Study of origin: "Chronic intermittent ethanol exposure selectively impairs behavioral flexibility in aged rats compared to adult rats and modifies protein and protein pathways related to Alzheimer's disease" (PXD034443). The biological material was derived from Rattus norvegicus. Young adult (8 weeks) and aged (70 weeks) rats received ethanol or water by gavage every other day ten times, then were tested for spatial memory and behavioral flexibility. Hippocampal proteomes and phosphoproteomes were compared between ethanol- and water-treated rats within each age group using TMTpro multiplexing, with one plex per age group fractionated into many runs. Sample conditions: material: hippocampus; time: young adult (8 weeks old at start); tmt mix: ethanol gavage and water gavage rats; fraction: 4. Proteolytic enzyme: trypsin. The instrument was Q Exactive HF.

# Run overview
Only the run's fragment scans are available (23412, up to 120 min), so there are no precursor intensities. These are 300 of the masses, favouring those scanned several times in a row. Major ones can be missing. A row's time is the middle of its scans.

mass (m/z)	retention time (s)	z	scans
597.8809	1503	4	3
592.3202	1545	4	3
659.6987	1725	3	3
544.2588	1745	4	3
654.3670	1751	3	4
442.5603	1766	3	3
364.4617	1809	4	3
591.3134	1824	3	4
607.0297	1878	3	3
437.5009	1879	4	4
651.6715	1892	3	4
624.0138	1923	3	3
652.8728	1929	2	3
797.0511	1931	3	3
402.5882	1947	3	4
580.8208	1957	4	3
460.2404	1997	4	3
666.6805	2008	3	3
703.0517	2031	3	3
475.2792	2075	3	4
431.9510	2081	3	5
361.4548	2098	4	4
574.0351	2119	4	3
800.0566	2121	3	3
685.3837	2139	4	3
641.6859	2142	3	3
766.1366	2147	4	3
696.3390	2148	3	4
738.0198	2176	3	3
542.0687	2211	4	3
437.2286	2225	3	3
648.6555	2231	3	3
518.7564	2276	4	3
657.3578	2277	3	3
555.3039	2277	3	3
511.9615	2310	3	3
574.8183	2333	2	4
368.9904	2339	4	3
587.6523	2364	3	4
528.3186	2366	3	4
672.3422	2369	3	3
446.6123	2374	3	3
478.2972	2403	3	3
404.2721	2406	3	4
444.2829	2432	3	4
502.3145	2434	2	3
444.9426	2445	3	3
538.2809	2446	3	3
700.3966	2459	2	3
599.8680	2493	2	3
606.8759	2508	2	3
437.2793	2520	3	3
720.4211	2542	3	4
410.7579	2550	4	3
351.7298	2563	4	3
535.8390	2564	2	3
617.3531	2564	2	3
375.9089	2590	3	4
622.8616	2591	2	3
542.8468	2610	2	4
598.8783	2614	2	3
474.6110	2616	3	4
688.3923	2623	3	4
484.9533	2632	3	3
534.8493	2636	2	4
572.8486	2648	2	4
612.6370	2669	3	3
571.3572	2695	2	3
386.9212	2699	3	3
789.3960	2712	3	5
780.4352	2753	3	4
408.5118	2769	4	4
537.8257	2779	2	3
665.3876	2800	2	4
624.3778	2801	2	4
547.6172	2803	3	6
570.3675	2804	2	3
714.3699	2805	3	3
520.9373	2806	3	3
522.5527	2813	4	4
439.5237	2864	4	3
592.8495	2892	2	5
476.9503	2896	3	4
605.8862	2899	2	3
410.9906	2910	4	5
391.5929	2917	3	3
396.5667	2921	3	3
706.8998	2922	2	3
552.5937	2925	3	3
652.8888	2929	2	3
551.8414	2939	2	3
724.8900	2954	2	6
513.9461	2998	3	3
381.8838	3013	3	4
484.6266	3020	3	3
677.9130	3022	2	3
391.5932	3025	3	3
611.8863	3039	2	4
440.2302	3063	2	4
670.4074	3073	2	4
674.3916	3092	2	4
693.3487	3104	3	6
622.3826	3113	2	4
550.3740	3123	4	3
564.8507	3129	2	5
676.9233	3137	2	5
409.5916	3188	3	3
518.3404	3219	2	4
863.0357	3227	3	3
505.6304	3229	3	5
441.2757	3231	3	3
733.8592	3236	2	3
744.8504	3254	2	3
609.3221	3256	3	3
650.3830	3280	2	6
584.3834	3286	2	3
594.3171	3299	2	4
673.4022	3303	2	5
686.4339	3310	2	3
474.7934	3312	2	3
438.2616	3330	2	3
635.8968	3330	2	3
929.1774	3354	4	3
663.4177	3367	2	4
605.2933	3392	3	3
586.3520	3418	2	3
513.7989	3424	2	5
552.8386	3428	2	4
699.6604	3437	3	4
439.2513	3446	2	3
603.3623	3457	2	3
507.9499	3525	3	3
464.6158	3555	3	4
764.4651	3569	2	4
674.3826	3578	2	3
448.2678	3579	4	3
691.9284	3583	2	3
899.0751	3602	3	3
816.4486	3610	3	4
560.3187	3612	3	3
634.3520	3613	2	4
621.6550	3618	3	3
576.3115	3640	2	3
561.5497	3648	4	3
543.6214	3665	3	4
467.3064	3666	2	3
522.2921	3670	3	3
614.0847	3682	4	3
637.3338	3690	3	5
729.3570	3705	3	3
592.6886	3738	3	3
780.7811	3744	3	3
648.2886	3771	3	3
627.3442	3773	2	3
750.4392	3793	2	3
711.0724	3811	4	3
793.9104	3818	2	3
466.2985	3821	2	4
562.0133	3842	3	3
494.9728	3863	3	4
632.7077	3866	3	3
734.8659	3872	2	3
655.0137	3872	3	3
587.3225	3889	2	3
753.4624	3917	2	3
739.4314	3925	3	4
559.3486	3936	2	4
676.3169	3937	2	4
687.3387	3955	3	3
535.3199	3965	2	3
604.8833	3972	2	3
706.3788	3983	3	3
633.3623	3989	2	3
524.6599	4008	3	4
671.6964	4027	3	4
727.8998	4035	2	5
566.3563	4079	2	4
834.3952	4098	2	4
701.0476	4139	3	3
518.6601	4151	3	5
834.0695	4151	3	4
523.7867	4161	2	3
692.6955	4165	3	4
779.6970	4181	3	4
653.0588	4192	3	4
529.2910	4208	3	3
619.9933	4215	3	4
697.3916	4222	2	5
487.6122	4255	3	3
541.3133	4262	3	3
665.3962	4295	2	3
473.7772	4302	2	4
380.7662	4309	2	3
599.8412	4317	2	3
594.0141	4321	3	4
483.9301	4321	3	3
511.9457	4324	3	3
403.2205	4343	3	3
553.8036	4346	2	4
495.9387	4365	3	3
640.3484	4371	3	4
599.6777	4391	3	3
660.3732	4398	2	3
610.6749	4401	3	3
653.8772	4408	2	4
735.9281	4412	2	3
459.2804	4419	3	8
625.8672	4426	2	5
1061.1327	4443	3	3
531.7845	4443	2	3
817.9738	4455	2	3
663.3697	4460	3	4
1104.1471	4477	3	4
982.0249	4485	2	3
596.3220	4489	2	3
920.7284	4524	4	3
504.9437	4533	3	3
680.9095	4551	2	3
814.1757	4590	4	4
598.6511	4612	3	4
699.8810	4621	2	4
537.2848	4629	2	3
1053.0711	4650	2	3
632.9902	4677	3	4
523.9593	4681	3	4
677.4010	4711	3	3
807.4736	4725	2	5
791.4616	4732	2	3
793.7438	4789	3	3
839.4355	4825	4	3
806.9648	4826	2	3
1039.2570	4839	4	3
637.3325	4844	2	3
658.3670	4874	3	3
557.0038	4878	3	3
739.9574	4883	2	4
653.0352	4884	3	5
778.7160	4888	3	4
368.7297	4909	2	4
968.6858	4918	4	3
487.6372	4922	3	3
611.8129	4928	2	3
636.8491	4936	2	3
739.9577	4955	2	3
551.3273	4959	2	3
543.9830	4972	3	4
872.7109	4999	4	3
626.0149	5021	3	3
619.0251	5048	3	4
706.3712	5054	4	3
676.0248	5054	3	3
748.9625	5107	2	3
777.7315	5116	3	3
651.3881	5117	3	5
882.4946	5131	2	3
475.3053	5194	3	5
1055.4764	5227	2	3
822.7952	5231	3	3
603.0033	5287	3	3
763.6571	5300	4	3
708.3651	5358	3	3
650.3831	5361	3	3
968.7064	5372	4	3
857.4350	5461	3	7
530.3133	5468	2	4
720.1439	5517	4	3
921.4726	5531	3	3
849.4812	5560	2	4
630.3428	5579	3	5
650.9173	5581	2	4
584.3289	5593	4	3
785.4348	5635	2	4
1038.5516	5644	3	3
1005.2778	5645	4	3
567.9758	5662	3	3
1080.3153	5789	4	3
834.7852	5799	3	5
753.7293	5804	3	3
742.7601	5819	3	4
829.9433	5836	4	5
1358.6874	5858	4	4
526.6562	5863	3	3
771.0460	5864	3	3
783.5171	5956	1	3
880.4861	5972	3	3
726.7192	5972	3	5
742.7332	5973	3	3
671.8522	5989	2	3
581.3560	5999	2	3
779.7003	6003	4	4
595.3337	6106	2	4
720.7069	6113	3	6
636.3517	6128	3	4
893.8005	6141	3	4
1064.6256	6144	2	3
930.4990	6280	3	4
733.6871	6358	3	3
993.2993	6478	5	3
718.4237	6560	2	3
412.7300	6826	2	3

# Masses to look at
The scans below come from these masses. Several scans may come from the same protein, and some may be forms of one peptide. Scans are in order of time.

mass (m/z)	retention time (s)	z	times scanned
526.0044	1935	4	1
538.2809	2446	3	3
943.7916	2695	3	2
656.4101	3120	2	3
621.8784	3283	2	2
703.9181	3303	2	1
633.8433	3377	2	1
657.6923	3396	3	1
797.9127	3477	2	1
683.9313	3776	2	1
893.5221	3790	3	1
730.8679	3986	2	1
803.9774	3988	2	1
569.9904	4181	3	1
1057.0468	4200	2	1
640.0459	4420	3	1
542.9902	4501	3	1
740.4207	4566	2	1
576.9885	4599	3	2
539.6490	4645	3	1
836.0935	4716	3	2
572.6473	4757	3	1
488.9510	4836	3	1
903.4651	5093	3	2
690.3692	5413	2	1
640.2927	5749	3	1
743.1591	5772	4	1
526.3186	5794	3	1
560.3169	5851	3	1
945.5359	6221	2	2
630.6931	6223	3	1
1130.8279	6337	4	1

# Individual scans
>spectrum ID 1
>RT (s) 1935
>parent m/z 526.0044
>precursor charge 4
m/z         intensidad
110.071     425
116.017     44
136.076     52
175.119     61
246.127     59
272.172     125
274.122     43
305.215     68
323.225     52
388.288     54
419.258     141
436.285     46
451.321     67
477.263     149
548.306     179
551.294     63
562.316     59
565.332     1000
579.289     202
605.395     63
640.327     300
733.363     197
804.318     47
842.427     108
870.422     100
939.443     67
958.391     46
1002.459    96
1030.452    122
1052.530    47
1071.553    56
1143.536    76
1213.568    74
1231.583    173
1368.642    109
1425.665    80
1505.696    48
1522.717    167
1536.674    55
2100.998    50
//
ID: [TMTpro]-NC[Carbamidomethyl]PGHC[Carbamidomethyl]LMFDHRPR (prob. 99%)
What each peak is: imm H = 110.071, y1 = 175.119, internal-C[Carbamidomethyl]L-CO = 246.127, y2 = 272.172, internal-C[Carbamidomethyl]L = 274.122, whole tag = 305.215, b1 = 419.258, y4-NH3 = 548.306, a2 = 551.294, y4 = 565.332, b2 = 579.289, b4 = 733.363, a5 = 842.427, b5 = 870.422, a6 = 1002.459, b6 = 1030.452, y8 = 1071.553, b7 = 1143.536, y9-H2O = 1213.568, y9 = 1231.583, y10 = 1368.642, y11 = 1425.665, y12-NH3 = 1505.696, y12 = 1522.717, b10 = 1536.674, precursor = 2100.998

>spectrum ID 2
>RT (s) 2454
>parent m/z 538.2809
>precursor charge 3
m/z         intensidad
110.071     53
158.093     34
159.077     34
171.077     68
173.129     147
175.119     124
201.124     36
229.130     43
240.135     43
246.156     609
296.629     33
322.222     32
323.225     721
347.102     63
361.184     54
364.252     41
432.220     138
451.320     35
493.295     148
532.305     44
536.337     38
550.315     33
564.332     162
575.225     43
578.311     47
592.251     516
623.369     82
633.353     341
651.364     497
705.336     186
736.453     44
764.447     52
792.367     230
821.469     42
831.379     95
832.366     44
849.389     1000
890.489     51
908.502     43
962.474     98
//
ID: [TMTpro]-TSASIGSLC[Carbamidomethyl]ADAR (prob. 99%)
What each peak is: y1-NH3 = 158.093, internal-SA = 159.077, internal-SI-CO = 173.129, y1 = 175.119, internal-SI = 201.124, y2-NH3 = 229.130, y2 = 246.156, y5 2+ = 296.629, internal-C[Carbamidomethyl]AD = 347.102, y3 = 361.184, y4 = 432.220, b2 = 493.295, a3 = 536.337, b3 = 564.332, y5-NH3 = 575.225, y5 = 592.251, a4 = 623.369, b4-H2O = 633.353, b4 = 651.364, y6 = 705.336, a5 = 736.453, b5 = 764.447, y7 = 792.367, b6 = 821.469, y8-H2O = 831.379, y8-NH3 = 832.366, y8 = 849.389, b7-H2O = 890.489, b7 = 908.502, y9 = 962.474

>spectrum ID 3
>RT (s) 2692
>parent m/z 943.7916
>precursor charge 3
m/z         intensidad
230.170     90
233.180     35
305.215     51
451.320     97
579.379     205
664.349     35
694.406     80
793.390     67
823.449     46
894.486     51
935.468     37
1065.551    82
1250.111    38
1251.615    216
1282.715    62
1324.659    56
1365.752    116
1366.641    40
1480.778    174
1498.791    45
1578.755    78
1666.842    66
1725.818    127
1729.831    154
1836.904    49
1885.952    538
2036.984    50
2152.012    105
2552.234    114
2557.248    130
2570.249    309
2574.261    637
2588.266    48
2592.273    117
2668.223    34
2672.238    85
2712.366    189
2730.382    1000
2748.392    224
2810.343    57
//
ID: [TMTpro]-TEEEGK[TMTpro]T[Phospho]DGEGNAEDGAK[TMTpro] (prob. 98%)
What each peak is: whole tag = 305.215, y1 = 451.320, y3 = 579.379, b3 = 664.349, y4 = 694.406, b4 = 793.390, y5 = 823.449, y6 = 894.486, y8 = 1065.551, y10 = 1251.615, b6 = 1282.715, b7-H3PO4 = 1365.752, y11 = 1366.641, b8-H3PO4 = 1480.778, b8 = 1578.755, b10-H3PO4 = 1666.842, y14 = 2036.984

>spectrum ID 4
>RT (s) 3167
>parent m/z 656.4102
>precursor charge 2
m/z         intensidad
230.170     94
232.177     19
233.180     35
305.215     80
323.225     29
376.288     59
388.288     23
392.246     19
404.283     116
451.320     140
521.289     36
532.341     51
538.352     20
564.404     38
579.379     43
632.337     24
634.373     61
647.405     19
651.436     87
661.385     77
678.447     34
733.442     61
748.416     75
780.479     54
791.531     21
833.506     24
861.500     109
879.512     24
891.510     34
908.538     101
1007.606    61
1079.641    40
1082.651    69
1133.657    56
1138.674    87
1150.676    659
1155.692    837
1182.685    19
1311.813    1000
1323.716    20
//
ID: [TMTpro]-SELVAGK[TMTpro] (prob. 90%)
What each peak is: whole tag = 305.215, b1 = 392.246, y1 = 451.320, b2 = 521.289, y3 = 579.379, b3 = 634.373, precursor-H2O 2+ = 647.405, y4 = 678.447, b4 = 733.442, y5 = 791.531, a6 = 833.506, b6 = 861.500, precursor = 1311.813

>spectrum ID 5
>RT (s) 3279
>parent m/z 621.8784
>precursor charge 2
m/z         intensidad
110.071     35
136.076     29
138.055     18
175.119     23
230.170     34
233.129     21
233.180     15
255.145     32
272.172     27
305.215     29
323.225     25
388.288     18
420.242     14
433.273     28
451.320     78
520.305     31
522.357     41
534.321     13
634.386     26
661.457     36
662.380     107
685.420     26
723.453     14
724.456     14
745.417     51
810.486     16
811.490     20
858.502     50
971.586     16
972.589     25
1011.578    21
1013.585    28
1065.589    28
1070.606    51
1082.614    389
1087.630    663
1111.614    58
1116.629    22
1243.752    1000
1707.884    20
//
ID: [TMTpro]-QSPQLLPR (prob. 90%)
What each peak is: y1 = 175.119, y2-NH3 = 255.145, y2 = 272.172, whole tag = 305.215, b1 = 433.273, b2 = 520.305, y6 = 723.453, b4 = 745.417, y7 = 810.486, b5 = 858.502, b6 = 971.586

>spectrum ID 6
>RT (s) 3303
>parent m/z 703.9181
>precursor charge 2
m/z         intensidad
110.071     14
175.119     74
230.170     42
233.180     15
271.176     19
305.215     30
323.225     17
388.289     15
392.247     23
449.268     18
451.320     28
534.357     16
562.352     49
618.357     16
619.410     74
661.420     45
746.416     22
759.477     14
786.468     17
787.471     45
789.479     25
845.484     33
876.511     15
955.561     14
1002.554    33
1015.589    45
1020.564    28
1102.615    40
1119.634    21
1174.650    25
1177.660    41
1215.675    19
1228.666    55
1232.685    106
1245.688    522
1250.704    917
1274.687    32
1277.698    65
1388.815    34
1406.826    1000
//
ID: [TMTpro]-SGIVQSGSVIR (prob. 90%)
What each peak is: y1 = 175.119, y2-NH3 = 271.176, whole tag = 305.215, b1 = 392.247, b2 = 449.268, a3 = 534.357, b3 = 562.352, y6 = 618.357, b4 = 661.420, y7 = 746.416, b5 = 789.479, y8 = 845.484, b6 = 876.511, b8-H2O = 1002.554, y10 = 1015.589, b8 = 1020.564, b9-NH3 = 1102.615, b9 = 1119.634, precursor = 1406.826

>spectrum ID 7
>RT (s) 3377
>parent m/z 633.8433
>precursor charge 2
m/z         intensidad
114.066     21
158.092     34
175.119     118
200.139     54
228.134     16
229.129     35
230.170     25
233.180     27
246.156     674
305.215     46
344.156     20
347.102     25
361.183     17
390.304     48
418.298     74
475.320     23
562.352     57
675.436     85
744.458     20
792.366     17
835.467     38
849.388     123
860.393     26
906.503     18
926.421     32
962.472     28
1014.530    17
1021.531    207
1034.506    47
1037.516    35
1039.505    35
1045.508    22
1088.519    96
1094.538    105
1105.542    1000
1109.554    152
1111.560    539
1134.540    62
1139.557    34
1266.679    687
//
Compared with scan 2, this peptide measures about 346.15 Da lighter. Recurring here: scan 2's y1, y2, y3, y7 and y8. Moved by the same mass: scan 2's b5 to 418.298 (b1 here), b6 to 475.320 (b2 here), b7 to 562.352 (b3 here).
ID: [TMTpro]-IGSLC[Carbamidomethyl]ADAR (prob. 99%)
What each peak is: y1-NH3 = 158.092, y1 = 175.119, y2-NH3 = 229.129, y2 = 246.156, whole tag = 305.215, y3-NH3 = 344.156, internal-C[Carbamidomethyl]AD = 347.102, y3 = 361.183, a1 = 390.304, b1 = 418.298, b2 = 475.320, b3 = 562.352, b4 = 675.436, y7 = 792.366, b5 = 835.467, y8 = 849.388, b6 = 906.503, b7 = 1021.531, precursor = 1266.679

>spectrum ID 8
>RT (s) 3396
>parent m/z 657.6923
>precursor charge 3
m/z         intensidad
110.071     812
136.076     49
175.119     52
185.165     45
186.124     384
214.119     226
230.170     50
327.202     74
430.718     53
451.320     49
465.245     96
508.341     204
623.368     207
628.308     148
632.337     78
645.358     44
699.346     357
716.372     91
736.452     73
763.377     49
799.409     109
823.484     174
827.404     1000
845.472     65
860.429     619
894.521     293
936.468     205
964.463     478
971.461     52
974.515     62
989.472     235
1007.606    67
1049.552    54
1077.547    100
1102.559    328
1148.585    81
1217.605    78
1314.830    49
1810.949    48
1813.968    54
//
ID: [TMTpro]-C[Carbamidomethyl]YAQHIASIDGK[TMTpro] (prob. 99%)
What each peak is: imm H = 110.071, imm Y = 136.076, y1 = 451.320, b1 = 465.245, y2 = 508.341, y3 = 623.368, b2 = 628.308, b3 = 699.346, y4 = 736.452, a4 = 799.409, y5 = 823.484, b4 = 827.404, y6 = 894.521, a5 = 936.468, b5 = 964.463, y7 = 1007.606, a6 = 1049.552, b6 = 1077.547, b7 = 1148.585, b8-H2O = 1217.605

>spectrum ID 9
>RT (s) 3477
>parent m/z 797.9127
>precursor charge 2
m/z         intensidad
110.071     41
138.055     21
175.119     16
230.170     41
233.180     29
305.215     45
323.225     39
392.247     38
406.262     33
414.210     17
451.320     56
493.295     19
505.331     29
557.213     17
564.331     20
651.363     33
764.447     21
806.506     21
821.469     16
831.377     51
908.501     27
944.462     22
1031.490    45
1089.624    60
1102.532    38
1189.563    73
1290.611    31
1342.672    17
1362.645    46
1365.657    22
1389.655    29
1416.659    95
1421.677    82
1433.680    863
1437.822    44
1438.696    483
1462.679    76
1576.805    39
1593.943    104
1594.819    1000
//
ID: [TMTpro]-TSASIGSLC[Carbamidomethyl]AD[Dehydrated]AR (prob. 40%)
What each peak is: y1 = 175.119, whole tag = 305.215, b1 = 406.262, y4 = 414.210, b2 = 493.295, y5-NH3 = 557.213, b3 = 564.331, b4 = 651.363, b5 = 764.447, b6 = 821.469, y8 = 831.377, b7 = 908.501, y9 = 944.462, y10 = 1031.490, y11 = 1102.532, y12 = 1189.563, precursor = 1594.819

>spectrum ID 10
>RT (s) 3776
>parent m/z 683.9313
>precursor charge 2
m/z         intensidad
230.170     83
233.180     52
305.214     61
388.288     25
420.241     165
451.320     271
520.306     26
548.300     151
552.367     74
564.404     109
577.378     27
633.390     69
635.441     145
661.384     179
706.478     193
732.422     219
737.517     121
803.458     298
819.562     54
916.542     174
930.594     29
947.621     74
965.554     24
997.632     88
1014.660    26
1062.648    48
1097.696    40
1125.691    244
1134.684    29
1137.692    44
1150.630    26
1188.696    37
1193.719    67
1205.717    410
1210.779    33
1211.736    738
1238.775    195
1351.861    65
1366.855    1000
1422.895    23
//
ID: [TMTpro]-DQIAAIK[TMTpro] (prob. 99%)
What each peak is: whole tag = 305.214, b1 = 420.241, y1 = 451.320, a2 = 520.306, b2 = 548.300, y2 = 564.404, a3 = 633.390, y3 = 635.441, b3 = 661.384, y4 = 706.478, b4 = 732.422, b5 = 803.458, y5 = 819.562, b6 = 916.542, y6-NH3 = 930.594, y6 = 947.621, precursor = 1366.855

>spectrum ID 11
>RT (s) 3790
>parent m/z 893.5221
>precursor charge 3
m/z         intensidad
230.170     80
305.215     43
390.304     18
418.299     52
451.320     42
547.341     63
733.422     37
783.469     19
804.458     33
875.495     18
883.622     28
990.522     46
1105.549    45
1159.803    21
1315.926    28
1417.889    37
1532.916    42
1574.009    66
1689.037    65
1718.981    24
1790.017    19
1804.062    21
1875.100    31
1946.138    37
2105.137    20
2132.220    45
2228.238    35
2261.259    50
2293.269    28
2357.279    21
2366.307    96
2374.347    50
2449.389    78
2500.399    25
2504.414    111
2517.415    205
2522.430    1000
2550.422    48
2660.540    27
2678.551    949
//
ID: [TMTpro]-LEWAADDEEK[TMTpro]K[TMTpro]K[TMTpro] (prob. 99%)
What each peak is: whole tag = 305.215, a1 = 390.304, b1 = 418.299, y1 = 451.320, b2 = 547.341, b3 = 733.422, b4 = 804.458, b5 = 875.495, y2 = 883.622, b6 = 990.522, b7 = 1105.549, y3 = 1315.926, y5 = 1574.009, y6 = 1689.037, y7 = 1804.062, y8 = 1875.100, y9 = 1946.138, y10 = 2132.220, b11 = 2228.238, y11 = 2261.259, precursor = 2678.551

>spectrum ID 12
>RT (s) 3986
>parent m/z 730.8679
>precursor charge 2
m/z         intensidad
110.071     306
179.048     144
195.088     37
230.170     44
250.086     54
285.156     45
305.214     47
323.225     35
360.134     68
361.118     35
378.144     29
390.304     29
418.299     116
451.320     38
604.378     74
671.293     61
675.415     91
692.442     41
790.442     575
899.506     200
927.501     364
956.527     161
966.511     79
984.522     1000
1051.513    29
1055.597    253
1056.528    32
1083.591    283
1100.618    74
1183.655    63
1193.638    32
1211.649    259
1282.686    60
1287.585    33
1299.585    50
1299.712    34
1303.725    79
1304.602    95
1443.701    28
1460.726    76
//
ID: [TMTpro]-LWADHGVQAC[Carbamidomethyl] (prob. 99%)
What each peak is: imm H = 110.071, y1 = 179.048, internal-HG = 195.088, y2 = 250.086, internal-GVQ = 285.156, whole tag = 305.214, y3-H2O = 360.134, y3-NH3 = 361.118, y3 = 378.144, a1 = 390.304, b1 = 418.299, b2 = 604.378, y6 = 671.293, b3 = 675.415, b4 = 790.442, a5 = 899.506, b5 = 927.501, a6 = 956.527, b6-H2O = 966.511, b6 = 984.522, a7 = 1055.597, b7 = 1083.591, a8 = 1183.655, b8-H2O = 1193.638, b8 = 1211.649, b9 = 1282.686, precursor = 1460.726

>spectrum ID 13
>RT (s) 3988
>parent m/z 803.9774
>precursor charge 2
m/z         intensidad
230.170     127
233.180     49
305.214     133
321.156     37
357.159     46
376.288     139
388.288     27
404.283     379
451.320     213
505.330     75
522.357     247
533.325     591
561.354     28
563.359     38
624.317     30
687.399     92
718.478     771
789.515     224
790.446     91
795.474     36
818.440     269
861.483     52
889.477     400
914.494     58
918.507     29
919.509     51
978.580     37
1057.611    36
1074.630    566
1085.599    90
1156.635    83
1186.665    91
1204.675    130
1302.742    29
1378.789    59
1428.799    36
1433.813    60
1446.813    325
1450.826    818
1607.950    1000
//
ID: [TMTpro]-VEPGMAPVAK[TMTpro] (prob. 99%)
What each peak is: whole tag = 305.214, internal-PGMA = 357.159, a1 = 376.288, b1 = 404.283, y1 = 451.320, a2 = 505.330, y2 = 522.357, b2 = 533.325, b4 = 687.399, y4 = 718.478, y5 = 789.515, a5 = 790.446, b5 = 818.440, a6 = 861.483, b6 = 889.477, y8-NH3 = 1057.611, y8 = 1074.630, b8 = 1085.599, b9 = 1156.635

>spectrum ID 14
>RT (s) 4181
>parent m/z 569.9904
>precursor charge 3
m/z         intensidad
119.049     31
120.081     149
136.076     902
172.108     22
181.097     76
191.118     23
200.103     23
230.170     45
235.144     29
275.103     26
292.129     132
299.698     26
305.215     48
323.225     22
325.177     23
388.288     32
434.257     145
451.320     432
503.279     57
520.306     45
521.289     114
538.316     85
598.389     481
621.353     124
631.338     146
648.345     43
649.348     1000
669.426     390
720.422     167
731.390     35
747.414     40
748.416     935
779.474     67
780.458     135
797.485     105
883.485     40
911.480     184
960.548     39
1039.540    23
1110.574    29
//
ID: [TMTpro]-ESQVYQAFK[TMTpro] (prob. 99%)
What each peak is: imm F = 120.081, imm Y = 136.076, internal-QA-CO = 172.108, internal-QA = 200.103, internal-YQ = 292.129, y2 2+ = 299.698, whole tag = 305.215, b1 = 434.257, y1 = 451.320, b2-H2O = 503.279, b2 = 521.289, y2 = 598.389, a3 = 621.353, b3-H2O = 631.338, b3 = 649.348, y3 = 669.426, a4 = 720.422, b4-NH3 = 731.390, b4 = 748.416, y4-H2O = 779.474, y4-NH3 = 780.458, y4 = 797.485, a5 = 883.485, b5 = 911.480, y5 = 960.548, b6 = 1039.540, b7 = 1110.574

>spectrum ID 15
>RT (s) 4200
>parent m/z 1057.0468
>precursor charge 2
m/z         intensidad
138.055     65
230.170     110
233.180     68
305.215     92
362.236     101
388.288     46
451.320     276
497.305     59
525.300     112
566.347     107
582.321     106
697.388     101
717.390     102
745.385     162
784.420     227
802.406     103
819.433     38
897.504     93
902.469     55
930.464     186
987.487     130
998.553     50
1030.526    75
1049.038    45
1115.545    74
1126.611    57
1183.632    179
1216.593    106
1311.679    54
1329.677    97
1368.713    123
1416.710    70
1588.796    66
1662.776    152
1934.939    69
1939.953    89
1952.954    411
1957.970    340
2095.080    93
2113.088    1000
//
ID: [TMTpro]-GYGYGQGAGTLSMDK[TMTpro] (prob. 99%)
What each peak is: whole tag = 305.215, b1 = 362.236, y1 = 451.320, a2 = 497.305, b2 = 525.300, y2 = 566.347, b3 = 582.321, y3 = 697.388, a4 = 717.390, b4 = 745.385, y4 = 784.420, b5 = 802.406, y5 = 897.504, a6 = 902.469, b6 = 930.464, b7 = 987.487, y6 = 998.553, b9 = 1115.545, y8 = 1126.611, y9 = 1183.632, b10 = 1216.593, y10 = 1311.679, b11 = 1329.677, y11 = 1368.713, b12 = 1416.710, y13 = 1588.796, b14 = 1662.776, precursor = 2113.088

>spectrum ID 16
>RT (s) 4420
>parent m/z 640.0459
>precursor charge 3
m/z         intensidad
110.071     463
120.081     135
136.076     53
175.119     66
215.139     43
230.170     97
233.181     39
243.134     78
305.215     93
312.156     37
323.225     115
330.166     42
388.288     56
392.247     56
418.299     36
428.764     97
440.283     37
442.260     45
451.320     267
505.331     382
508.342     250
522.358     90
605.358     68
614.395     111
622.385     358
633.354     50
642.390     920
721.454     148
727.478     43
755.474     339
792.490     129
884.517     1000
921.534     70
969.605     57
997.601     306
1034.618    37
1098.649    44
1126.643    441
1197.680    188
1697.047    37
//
ID: [TMTpro]-SLHLELEAVNGK[TMTpro] (prob. 99%)
What each peak is: imm H = 110.071, internal-LE-CO = 215.139, internal-LE = 243.134, whole tag = 305.215, b1 = 392.247, y1 = 451.320, b2 = 505.331, y2 = 508.342, y3-NH3 = 605.358, a3 = 614.395, y3 = 622.385, b3 = 642.390, y4 = 721.454, a4 = 727.478, b4 = 755.474, y5 = 792.490, b5 = 884.517, y6 = 921.534, a6 = 969.605, b6 = 997.601, y7 = 1034.618, a7 = 1098.649, b7 = 1126.643, b8 = 1197.680

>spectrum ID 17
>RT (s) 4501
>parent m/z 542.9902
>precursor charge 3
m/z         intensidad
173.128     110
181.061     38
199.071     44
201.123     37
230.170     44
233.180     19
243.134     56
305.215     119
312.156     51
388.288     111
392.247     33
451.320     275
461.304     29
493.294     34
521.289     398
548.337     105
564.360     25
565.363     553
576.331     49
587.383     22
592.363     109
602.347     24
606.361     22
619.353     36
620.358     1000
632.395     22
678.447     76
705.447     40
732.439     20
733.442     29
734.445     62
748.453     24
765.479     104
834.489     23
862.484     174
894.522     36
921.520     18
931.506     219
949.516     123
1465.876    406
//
ID: [TMTpro]-SEVLESLNK[TMTpro] (prob. 99%)
What each peak is: internal-SL-CO = 173.128, internal-SL = 201.123, internal-LE = 243.134, whole tag = 305.215, b1 = 392.247, y1 = 451.320, a2 = 493.294, b2 = 521.289, y2-NH3 = 548.337, y2 = 565.363, a3 = 592.363, b3-H2O = 602.347, b3 = 620.358, y3 = 678.447, a4 = 705.447, b4 = 733.442, y4-NH3 = 748.453, y4 = 765.479, a5 = 834.489, b5 = 862.484, y5 = 894.522, a6 = 921.520, b6-H2O = 931.506, b6 = 949.516

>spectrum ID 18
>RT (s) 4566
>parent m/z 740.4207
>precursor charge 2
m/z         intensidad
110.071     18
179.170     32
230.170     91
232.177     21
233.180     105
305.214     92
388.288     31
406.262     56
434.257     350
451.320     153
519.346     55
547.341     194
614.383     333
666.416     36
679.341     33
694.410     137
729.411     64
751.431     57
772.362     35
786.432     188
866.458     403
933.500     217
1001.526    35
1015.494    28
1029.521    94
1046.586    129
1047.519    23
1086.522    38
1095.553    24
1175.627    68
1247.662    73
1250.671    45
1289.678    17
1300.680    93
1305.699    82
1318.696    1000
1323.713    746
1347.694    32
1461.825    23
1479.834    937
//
ID: [TMTpro]-Q[Deamidated]IFGDYK[TMTpro] (prob. 99%)
What each peak is: whole tag = 305.214, a1 = 406.262, b1 = 434.257, y1 = 451.320, a2 = 519.346, b2 = 547.341, y2 = 614.383, a3 = 666.416, b3 = 694.410, y3 = 729.411, b4 = 751.431, y4 = 786.432, b5 = 866.458, y5 = 933.500, a6 = 1001.526, b6 = 1029.521, y6 = 1046.586, precursor = 1479.834

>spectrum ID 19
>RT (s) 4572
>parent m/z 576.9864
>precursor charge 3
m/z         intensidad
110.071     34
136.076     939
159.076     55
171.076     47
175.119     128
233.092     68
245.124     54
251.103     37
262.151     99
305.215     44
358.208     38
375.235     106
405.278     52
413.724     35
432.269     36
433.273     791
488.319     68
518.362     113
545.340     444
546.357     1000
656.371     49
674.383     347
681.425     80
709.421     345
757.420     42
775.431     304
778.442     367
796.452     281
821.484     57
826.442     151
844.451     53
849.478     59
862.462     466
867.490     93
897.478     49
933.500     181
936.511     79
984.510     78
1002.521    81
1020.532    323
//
ID: [TMTpro]-QLYSASTEGLLSR (prob. 99%)
What each peak is: imm Y = 136.076, internal-SA = 159.076, y1 = 175.119, internal-YS-H2O = 233.092, y2-NH3 = 245.124, internal-YS = 251.103, y2 = 262.151, whole tag = 305.215, y3-NH3 = 358.208, y3 = 375.235, a1 = 405.278, b1 = 433.273, y4 = 488.319, a2 = 518.362, y5 = 545.340, b2 = 546.357, y6-H2O = 656.371, y6 = 674.383, a3 = 681.425, b3 = 709.421, y7-H2O = 757.420, y7 = 775.431, b4-H2O = 778.442, b4 = 796.452, y8-H2O = 844.451, b5-H2O = 849.478, y8 = 862.462, b5 = 867.490, y9 = 933.500, b6-H2O = 936.511, y10-H2O = 1002.521, y10 = 1020.532

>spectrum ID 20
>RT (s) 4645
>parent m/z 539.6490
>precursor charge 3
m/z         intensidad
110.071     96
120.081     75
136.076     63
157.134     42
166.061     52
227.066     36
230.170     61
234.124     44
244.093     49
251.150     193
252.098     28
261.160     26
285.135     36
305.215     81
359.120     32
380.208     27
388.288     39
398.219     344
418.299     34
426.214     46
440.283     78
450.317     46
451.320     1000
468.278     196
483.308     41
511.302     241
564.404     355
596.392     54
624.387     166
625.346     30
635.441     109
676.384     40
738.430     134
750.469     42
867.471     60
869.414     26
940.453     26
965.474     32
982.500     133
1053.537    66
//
ID: IHFLLNEDALK[TMTpro] (prob. 99%)
What each peak is: imm H = 110.071, imm F = 120.081, internal-NE = 244.093, b2 = 251.150, internal-FL = 261.160, internal-HF = 285.135, whole tag = 305.215, internal-NED = 359.120, b3-H2O = 380.208, b3 = 398.219, y1 = 451.320, a4 = 483.308, b4 = 511.302, y2 = 564.404, a5 = 596.392, b5 = 624.387, y3 = 635.441, b6 = 738.430, y4 = 750.469, b7 = 867.471, b8-NH3 = 965.474, b8 = 982.500, b9 = 1053.537

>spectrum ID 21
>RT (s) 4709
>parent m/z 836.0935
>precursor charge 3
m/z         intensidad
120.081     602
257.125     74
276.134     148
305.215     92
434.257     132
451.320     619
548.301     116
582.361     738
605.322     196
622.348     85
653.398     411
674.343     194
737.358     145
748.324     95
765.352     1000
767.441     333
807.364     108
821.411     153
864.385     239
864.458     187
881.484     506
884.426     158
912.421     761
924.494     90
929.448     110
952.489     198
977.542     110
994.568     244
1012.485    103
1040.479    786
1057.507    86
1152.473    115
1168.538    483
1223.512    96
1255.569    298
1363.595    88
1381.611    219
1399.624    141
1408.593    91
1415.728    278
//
ID: [TMTpro]-ENGC[Carbamidomethyl]FQQSGSLLNNAMK[TMTpro] (prob. 99%)
What each peak is: imm F = 120.081, internal-QQ = 257.125, internal-FQ = 276.134, whole tag = 305.215, b1 = 434.257, y1 = 451.320, b2 = 548.301, y2 = 582.361, b3 = 605.322, y3 = 653.398, a4 = 737.358, b4-NH3 = 748.324, b4 = 765.352, y4 = 767.441, y5-NH3 = 864.458, y5 = 881.484, a5 = 884.426, b5 = 912.421, y6-NH3 = 977.542, y6 = 994.568, a6 = 1012.485, b6 = 1040.479, b7 = 1168.538, b8 = 1255.569, b10-H2O = 1381.611, b10 = 1399.624

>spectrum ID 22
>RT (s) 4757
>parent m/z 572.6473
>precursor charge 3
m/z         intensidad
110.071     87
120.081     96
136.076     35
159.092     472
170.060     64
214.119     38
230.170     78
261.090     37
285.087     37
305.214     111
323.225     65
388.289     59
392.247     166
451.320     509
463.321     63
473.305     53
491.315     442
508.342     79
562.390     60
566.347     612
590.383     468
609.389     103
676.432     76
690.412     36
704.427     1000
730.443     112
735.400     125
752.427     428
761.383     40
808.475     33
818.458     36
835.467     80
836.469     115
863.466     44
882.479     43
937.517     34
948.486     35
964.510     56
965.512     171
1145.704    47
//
ID: [TMTpro]-SVVNMEWDK[TMTpro] (prob. 99%)
What each peak is: imm W = 159.092, internal-VN = 214.119, internal-ME = 261.090, whole tag = 305.214, b1 = 392.247, y1 = 451.320, a2 = 463.321, b2-H2O = 473.305, b2 = 491.315, a3 = 562.390, y2 = 566.347, b3 = 590.383, a4 = 676.432, b4 = 704.427, y3-NH3 = 735.400, y3 = 752.427, b5 = 835.467, y4-H2O = 863.466, b6 = 964.510

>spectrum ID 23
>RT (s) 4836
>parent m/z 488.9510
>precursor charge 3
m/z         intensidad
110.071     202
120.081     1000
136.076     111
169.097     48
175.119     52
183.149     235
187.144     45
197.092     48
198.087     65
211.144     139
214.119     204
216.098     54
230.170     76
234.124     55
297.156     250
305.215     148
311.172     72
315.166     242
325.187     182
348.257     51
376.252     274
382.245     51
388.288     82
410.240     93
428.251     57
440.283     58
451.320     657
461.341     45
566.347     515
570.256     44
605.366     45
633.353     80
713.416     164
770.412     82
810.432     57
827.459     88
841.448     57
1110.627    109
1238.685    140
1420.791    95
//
ID: VNTLPLNFDK[TMTpro] (prob. 99%)
What each peak is: imm F = 120.081, internal-LP-CO = 183.149, b2-NH3 = 197.092, internal-NT-H2O = 198.087, internal-LP = 211.144, b2 = 214.119, internal-NT = 216.098, b3-H2O = 297.156, whole tag = 305.215, b3 = 315.166, internal-PLN = 325.187, b4-H2O = 410.240, b4 = 428.251, y1 = 451.320, y2 = 566.347, y3 = 713.416, y4-NH3 = 810.432, y4 = 827.459

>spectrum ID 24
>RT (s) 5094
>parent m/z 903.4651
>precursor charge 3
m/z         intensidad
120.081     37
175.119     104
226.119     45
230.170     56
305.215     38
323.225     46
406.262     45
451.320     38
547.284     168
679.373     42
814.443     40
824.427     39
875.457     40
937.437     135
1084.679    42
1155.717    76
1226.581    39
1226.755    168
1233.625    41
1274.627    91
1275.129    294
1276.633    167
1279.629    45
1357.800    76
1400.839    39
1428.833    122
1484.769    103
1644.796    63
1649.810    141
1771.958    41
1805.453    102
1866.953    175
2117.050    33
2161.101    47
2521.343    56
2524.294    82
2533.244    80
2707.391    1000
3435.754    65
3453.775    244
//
ID: [TMTpro]-TWSYPGIDK[TMTpro]DFQDSGLDR (prob. 90%)
What each peak is: imm F = 120.081, y1 = 175.119, whole tag = 305.215, b1 = 406.262, y5 = 547.284, b3 = 679.373, b4-H2O = 824.427, y8 = 937.437, y10 = 1484.769, b10 = 1771.958, y14 = 1866.953, y16 = 2117.050

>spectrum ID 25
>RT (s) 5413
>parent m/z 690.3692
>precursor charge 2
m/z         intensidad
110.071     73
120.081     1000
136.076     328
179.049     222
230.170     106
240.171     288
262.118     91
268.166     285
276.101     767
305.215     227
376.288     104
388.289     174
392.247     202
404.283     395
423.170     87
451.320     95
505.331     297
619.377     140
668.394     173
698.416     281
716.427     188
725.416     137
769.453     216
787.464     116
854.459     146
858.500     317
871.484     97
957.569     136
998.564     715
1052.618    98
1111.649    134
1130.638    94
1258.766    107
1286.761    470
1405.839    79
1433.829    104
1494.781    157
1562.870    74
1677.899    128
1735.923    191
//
ID: [TMTpro]-VPAGSAAVFPC[Carbamidomethyl] (prob. 99%)
What each peak is: imm F = 120.081, y1 = 179.049, y2 = 276.101, whole tag = 305.215, a1 = 376.288, b1 = 404.283, y3 = 423.170, b5-H2O = 698.416, b5 = 716.427, b6-H2O = 769.453, b6 = 787.464, b7 = 858.500, b8 = 957.569

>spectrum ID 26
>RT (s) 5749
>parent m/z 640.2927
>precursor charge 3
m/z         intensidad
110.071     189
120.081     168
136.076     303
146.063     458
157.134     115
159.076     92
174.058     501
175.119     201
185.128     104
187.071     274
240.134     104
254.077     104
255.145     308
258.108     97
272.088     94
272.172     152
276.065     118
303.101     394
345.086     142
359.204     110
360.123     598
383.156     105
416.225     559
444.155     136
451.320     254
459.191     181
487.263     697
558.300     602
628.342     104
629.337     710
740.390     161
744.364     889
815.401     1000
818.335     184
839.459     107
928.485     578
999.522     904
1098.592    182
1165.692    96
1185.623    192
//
ID: [Acetyl]-MEGVDC[Carbamidomethyl]SVALADAAAGSPR (prob. 99%)
What each peak is: a1 = 146.063, internal-AL-CO = 157.134, internal-EG-CO = 159.076, b1 = 174.058, y1 = 175.119, internal-AL = 185.128, internal-EG = 187.071, y2-NH3 = 255.145, internal-ADA = 258.108, y2 = 272.172, internal-DC[Carbamidomethyl] = 276.065, b2 = 303.101, y3 = 359.204, b3 = 360.123, y4 = 416.225, b4 = 459.191, y5 = 487.263, y6 = 558.300, y7 = 629.337, y8 = 744.364, y9 = 815.401, y10 = 928.485, y11 = 999.522, y12 = 1098.592, y13 = 1185.623

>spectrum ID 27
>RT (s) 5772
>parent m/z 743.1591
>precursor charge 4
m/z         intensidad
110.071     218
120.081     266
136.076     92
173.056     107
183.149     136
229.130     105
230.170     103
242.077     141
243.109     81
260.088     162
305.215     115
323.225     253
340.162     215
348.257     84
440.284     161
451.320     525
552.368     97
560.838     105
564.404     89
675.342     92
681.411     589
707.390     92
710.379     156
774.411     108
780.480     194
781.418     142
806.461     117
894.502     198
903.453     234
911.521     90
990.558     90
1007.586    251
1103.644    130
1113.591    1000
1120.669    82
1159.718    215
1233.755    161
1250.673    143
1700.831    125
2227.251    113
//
ID: [TMTpro]-NQYALLLIIDEEPGGQMVTEK[TMTpro] (prob. 99%)
What each peak is: imm Y = 136.076, internal-GGQ = 243.109, whole tag = 305.215, internal-PGGQ = 340.162, y1 = 451.320, y3 = 681.411, b3 = 710.379, y4 = 780.480, b4 = 781.418, b5 = 894.502, y5 = 911.521, b6-NH3 = 990.558, b6 = 1007.586, b7-NH3 = 1103.644, b7 = 1120.669, b8 = 1233.755, y9 = 1250.673

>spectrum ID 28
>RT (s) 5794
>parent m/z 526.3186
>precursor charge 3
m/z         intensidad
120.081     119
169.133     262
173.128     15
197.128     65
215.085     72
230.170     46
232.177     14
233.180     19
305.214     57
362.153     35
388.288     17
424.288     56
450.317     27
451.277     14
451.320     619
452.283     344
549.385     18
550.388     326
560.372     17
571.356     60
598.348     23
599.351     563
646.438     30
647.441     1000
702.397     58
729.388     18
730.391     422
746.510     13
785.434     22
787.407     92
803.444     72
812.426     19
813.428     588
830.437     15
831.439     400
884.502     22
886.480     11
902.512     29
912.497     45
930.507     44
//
ID: [TMTpro]-FFMTVPVK[TMTpro] (prob. 99%)
What each peak is: imm F = 120.081, internal-VP-CO = 169.133, internal-VP = 197.128, whole tag = 305.214, y1 = 451.320, b1 = 452.283, y2 = 550.388, a2 = 571.356, b2 = 599.351, y3 = 647.441, a3 = 702.397, b3 = 730.391, y4 = 746.510, a4 = 803.444, b4-H2O = 813.428, b4 = 831.439, a5 = 902.512, b5-H2O = 912.497, b5 = 930.507

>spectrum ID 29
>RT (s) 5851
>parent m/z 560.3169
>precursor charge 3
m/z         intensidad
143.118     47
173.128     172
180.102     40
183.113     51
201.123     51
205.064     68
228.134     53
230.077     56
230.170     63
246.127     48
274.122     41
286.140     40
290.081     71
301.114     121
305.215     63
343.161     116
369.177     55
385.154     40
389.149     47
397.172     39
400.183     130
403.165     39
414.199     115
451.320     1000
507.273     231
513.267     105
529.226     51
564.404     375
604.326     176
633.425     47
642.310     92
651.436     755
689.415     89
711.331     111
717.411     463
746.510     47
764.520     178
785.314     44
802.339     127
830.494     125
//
ID: INDAVEC[Carbamidomethyl]LLSLK[TMTpro] (prob. 99%)
What each peak is: internal-LS-CO = 173.128, internal-LS-H2O = 183.113, internal-LS = 201.123, b2 = 228.134, internal-ND = 230.077, internal-C[Carbamidomethyl]L-CO = 246.127, internal-C[Carbamidomethyl]L = 274.122, internal-DAV = 286.140, internal-EC[Carbamidomethyl] = 290.081, internal-NDA = 301.114, whole tag = 305.215, b3 = 343.161, internal-EC[Carbamidomethyl]L-H2O = 385.154, internal-VEC[Carbamidomethyl] = 389.149, b4-NH3 = 397.172, internal-NDAV = 400.183, internal-EC[Carbamidomethyl]L = 403.165, b4 = 414.199, y1 = 451.320, b5 = 513.267, y2 = 564.404, y3-H2O = 633.425, b6 = 642.310, y3 = 651.436, y10-H2O 2+ = 717.411, y4-H2O = 746.510, y4 = 764.520, b7-NH3 = 785.314, b7 = 802.339

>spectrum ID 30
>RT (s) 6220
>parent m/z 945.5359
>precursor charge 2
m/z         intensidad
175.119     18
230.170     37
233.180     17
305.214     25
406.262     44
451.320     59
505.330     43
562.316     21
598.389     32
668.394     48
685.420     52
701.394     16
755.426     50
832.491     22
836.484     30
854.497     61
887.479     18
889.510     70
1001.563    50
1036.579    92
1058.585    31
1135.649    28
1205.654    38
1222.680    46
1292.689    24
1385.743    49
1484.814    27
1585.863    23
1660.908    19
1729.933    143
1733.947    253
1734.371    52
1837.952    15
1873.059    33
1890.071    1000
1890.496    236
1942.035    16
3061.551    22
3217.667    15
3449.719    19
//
ID: [TMTpro]-TVYSVFGFSFK[TMTpro] (prob. 99%)
What each peak is: whole tag = 305.214, b1 = 406.262, y1 = 451.320, b2 = 505.330, y2 = 598.389, b3 = 668.394, y3 = 685.420, b4 = 755.426, y4 = 832.491, b5-H2O = 836.484, b5 = 854.497, y5 = 889.510, b6 = 1001.563, y6 = 1036.579, b7 = 1058.585, y7 = 1135.649, b8 = 1205.654, y8 = 1222.680, b9 = 1292.689, y9 = 1385.743, y10 = 1484.814, precursor = 1890.071

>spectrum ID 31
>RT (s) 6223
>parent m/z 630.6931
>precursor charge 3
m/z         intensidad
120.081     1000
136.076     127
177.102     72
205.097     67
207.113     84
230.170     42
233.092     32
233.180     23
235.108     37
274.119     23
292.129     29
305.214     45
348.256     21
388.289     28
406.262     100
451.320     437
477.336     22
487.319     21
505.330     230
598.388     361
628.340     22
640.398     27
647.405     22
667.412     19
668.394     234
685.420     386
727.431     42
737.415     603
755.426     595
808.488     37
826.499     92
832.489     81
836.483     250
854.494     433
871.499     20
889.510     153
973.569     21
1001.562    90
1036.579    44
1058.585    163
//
Same neutral mass as scan 30, at another charge and at about the same time. The peaks in common include scan 30's b6, b7, y1, y2, y3, y4, y5 and y6.
ID: [TMTpro]-TVYSVFGFSFK[TMTpro] (prob. 99%)
What each peak is: imm F = 120.081, imm Y = 136.076, internal-FG-CO = 177.102, internal-FG = 205.097, internal-FS-CO = 207.113, internal-FS = 235.108, internal-GFS-H2O = 274.119, internal-GFS = 292.129, whole tag = 305.214, b1 = 406.262, y1 = 451.320, a2 = 477.336, b2-H2O = 487.319, b2 = 505.330, y2 = 598.388, a3 = 640.398, y3-H2O = 667.412, b3 = 668.394, y3 = 685.420, a4 = 727.431, b4-H2O = 737.415, b4 = 755.426, a5 = 826.499, y4 = 832.489, b5-H2O = 836.483, b5 = 854.494, y5-H2O = 871.499, y5 = 889.510, a6 = 973.569, b6 = 1001.562, y6 = 1036.579, b7 = 1058.585

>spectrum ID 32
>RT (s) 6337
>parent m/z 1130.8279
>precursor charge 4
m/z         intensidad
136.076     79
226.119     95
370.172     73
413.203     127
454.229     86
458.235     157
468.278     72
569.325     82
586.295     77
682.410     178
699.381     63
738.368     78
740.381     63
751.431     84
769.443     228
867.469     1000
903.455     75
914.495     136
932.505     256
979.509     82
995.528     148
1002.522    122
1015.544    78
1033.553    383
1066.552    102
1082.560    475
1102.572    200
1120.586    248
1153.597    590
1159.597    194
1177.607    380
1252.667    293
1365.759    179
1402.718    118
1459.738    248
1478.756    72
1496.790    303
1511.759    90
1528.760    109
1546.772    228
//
ID: [TMTpro]-YTLSYTSGPQGSPLSDPDIQITGNNIMLVASQPALQGPER (prob. 99%)
What each peak is: imm Y = 136.076, internal-PQ = 226.119, internal-SGPQ = 370.172, internal-PLSD = 413.203, internal-PDIQ = 454.229, y4 = 458.235, b1 = 468.278, b2 = 569.325, y5 = 586.295, b3 = 682.410, y6 = 699.381, y14-NH3 2+ = 740.381, b4-H2O = 751.431, b4 = 769.443, y8 = 867.469, b5-H2O = 914.495, b5 = 932.505, y9 = 995.528, b6-H2O = 1015.544, b6 = 1033.553, y10 = 1082.560, b7-H2O = 1102.572, b7 = 1120.586, y11 = 1153.597, b8-H2O = 1159.597, b8 = 1177.607, y12 = 1252.667, y13 = 1365.759, b10 = 1402.718, b11 = 1459.738, y14 = 1496.790, b12-H2O = 1528.760, b12 = 1546.772

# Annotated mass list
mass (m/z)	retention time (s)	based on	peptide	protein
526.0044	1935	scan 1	[TMTpro]-NC[Carbamidomethyl]PGHC[Carbamidomethyl]LMFDHRPR	Tars1
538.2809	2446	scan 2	[TMTpro]-TSASIGSLC[Carbamidomethyl]ADAR	Plp1
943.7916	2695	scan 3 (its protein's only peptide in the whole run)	[TMTpro]-TEEEGK[TMTpro]T[Phospho]DGEGNAEDGAK[TMTpro]	Scn2b (rests on one peptide)
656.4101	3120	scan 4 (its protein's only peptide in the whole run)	[TMTpro]-SELVAGK[TMTpro]	Rcor2 (rests on one peptide)
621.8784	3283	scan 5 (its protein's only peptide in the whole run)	[TMTpro]-QSPQLLPR	Mtx3 (rests on one peptide)
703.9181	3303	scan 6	[TMTpro]-SGIVQSGSVIR	Hspg2
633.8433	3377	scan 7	[TMTpro]-IGSLC[Carbamidomethyl]ADAR	Plp1
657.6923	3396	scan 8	[TMTpro]-C[Carbamidomethyl]YAQHIASIDGK[TMTpro]	Mtch2
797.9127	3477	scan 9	[TMTpro]-TSASIGSLC[Carbamidomethyl]AD[Dehydrated]AR (only a guess)	Plp1, if the peptide is right
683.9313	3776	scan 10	[TMTpro]-DQIAAIK[TMTpro]	Dpp10
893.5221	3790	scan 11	[TMTpro]-LEWAADDEEK[TMTpro]K[TMTpro]K[TMTpro]	Psd3
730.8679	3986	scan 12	[TMTpro]-LWADHGVQAC[Carbamidomethyl]	Gnai2
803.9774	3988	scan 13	[TMTpro]-VEPGMAPVAK[TMTpro]	A1m
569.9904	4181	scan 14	[TMTpro]-ESQVYQAFK[TMTpro]	Suclg2
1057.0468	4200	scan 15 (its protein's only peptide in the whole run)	[TMTpro]-GYGYGQGAGTLSMDK[TMTpro]	Csrp1 (rests on one peptide)
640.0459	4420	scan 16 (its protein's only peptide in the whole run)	[TMTpro]-SLHLELEAVNGK[TMTpro]	Itsn2 (rests on one peptide)
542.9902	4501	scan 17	[TMTpro]-SEVLESLNK[TMTpro]	A1m
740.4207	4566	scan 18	[TMTpro]-Q[Deamidated]IFGDYK[TMTpro]	Plp1
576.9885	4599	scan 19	[TMTpro]-QLYSASTEGLLSR	Dpp10
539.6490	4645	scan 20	IHFLLNEDALK[TMTpro]	A1m
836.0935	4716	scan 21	[TMTpro]-ENGC[Carbamidomethyl]FQQSGSLLNNAMK[TMTpro]	A1m
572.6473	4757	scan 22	[TMTpro]-SVVNMEWDK[TMTpro]	Eprs1
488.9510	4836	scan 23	VNTLPLNFDK[TMTpro]	A1m
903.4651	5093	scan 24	[TMTpro]-TWSYPGIDK[TMTpro]DFQDSGLDR	Tbcc
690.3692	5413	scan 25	[TMTpro]-VPAGSAAVFPC[Carbamidomethyl]	Hspg2
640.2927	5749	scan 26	[Acetyl]-MEGVDC[Carbamidomethyl]SVALADAAAGSPR	Tbcc
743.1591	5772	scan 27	[TMTpro]-NQYALLLIIDEEPGGQMVTEK[TMTpro]	Dpp10
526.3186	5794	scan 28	[TMTpro]-FFMTVPVK[TMTpro]	Dpp10
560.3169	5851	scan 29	INDAVEC[Carbamidomethyl]LLSLK[TMTpro]	Eprs1
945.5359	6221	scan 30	[TMTpro]-TVYSVFGFSFK[TMTpro]	Tars1
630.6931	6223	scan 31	[TMTpro]-TVYSVFGFSFK[TMTpro]	Tars1
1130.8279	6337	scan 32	[TMTpro]-YTLSYTSGPQGSPLSDPDIQITGNNIMLVASQPALQGPER	Hspg2

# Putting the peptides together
- Scans 1, 30 and 31: 2 peptides of Threonine--tRNA ligase 1, cytoplasmic (Tars1, Q5XHY5). These scans cover residues 384-397 and 457-467 of its 695 residues.
- Scans 2, 7 and 18: 3 peptides of Myelin proteolipid protein (Plp1, P60203). These scans cover residues 99-105 and 193-205 of its 277 residues. Scan 9 may belong here too.
- Scans 6, 25 and 32: 3 peptides of Heparan sulfate proteoglycan 2 (Hspg2, F1LTJ5). These scans cover residues 1433-1472, 3543-3553 and 3598-3608 of its 4408 residues.
- Scans 10, 19, 27 and 28: 4 peptides of Inactive dipeptidyl peptidase 10 (Dpp10, Q6Q629). These scans cover residues 384-391, 451-463, 559-579 and 626-632 of its 796 residues.
- Scans 13, 17, 20, 21 and 23: 5 peptides of Alpha-1-macroglobulin (A1m, Q63041). These scans cover residues 477-487, 529-538, 1091-1107, 1178-1186 and 1369-1378 of its 1500 residues.
- Scans 22 and 29: 2 peptides of Bifunctional glutamate/proline--tRNA ligase (Eprs1, A0A8I6GJ92). These scans cover residues 483-491 and 857-868 of its 1519 residues.
- Scans 24 and 26: 2 peptides of Tubulin-specific chaperone C (Tbcc, M0R7S2). These scans cover residues 1-19 and 287-304 of its 340 residues.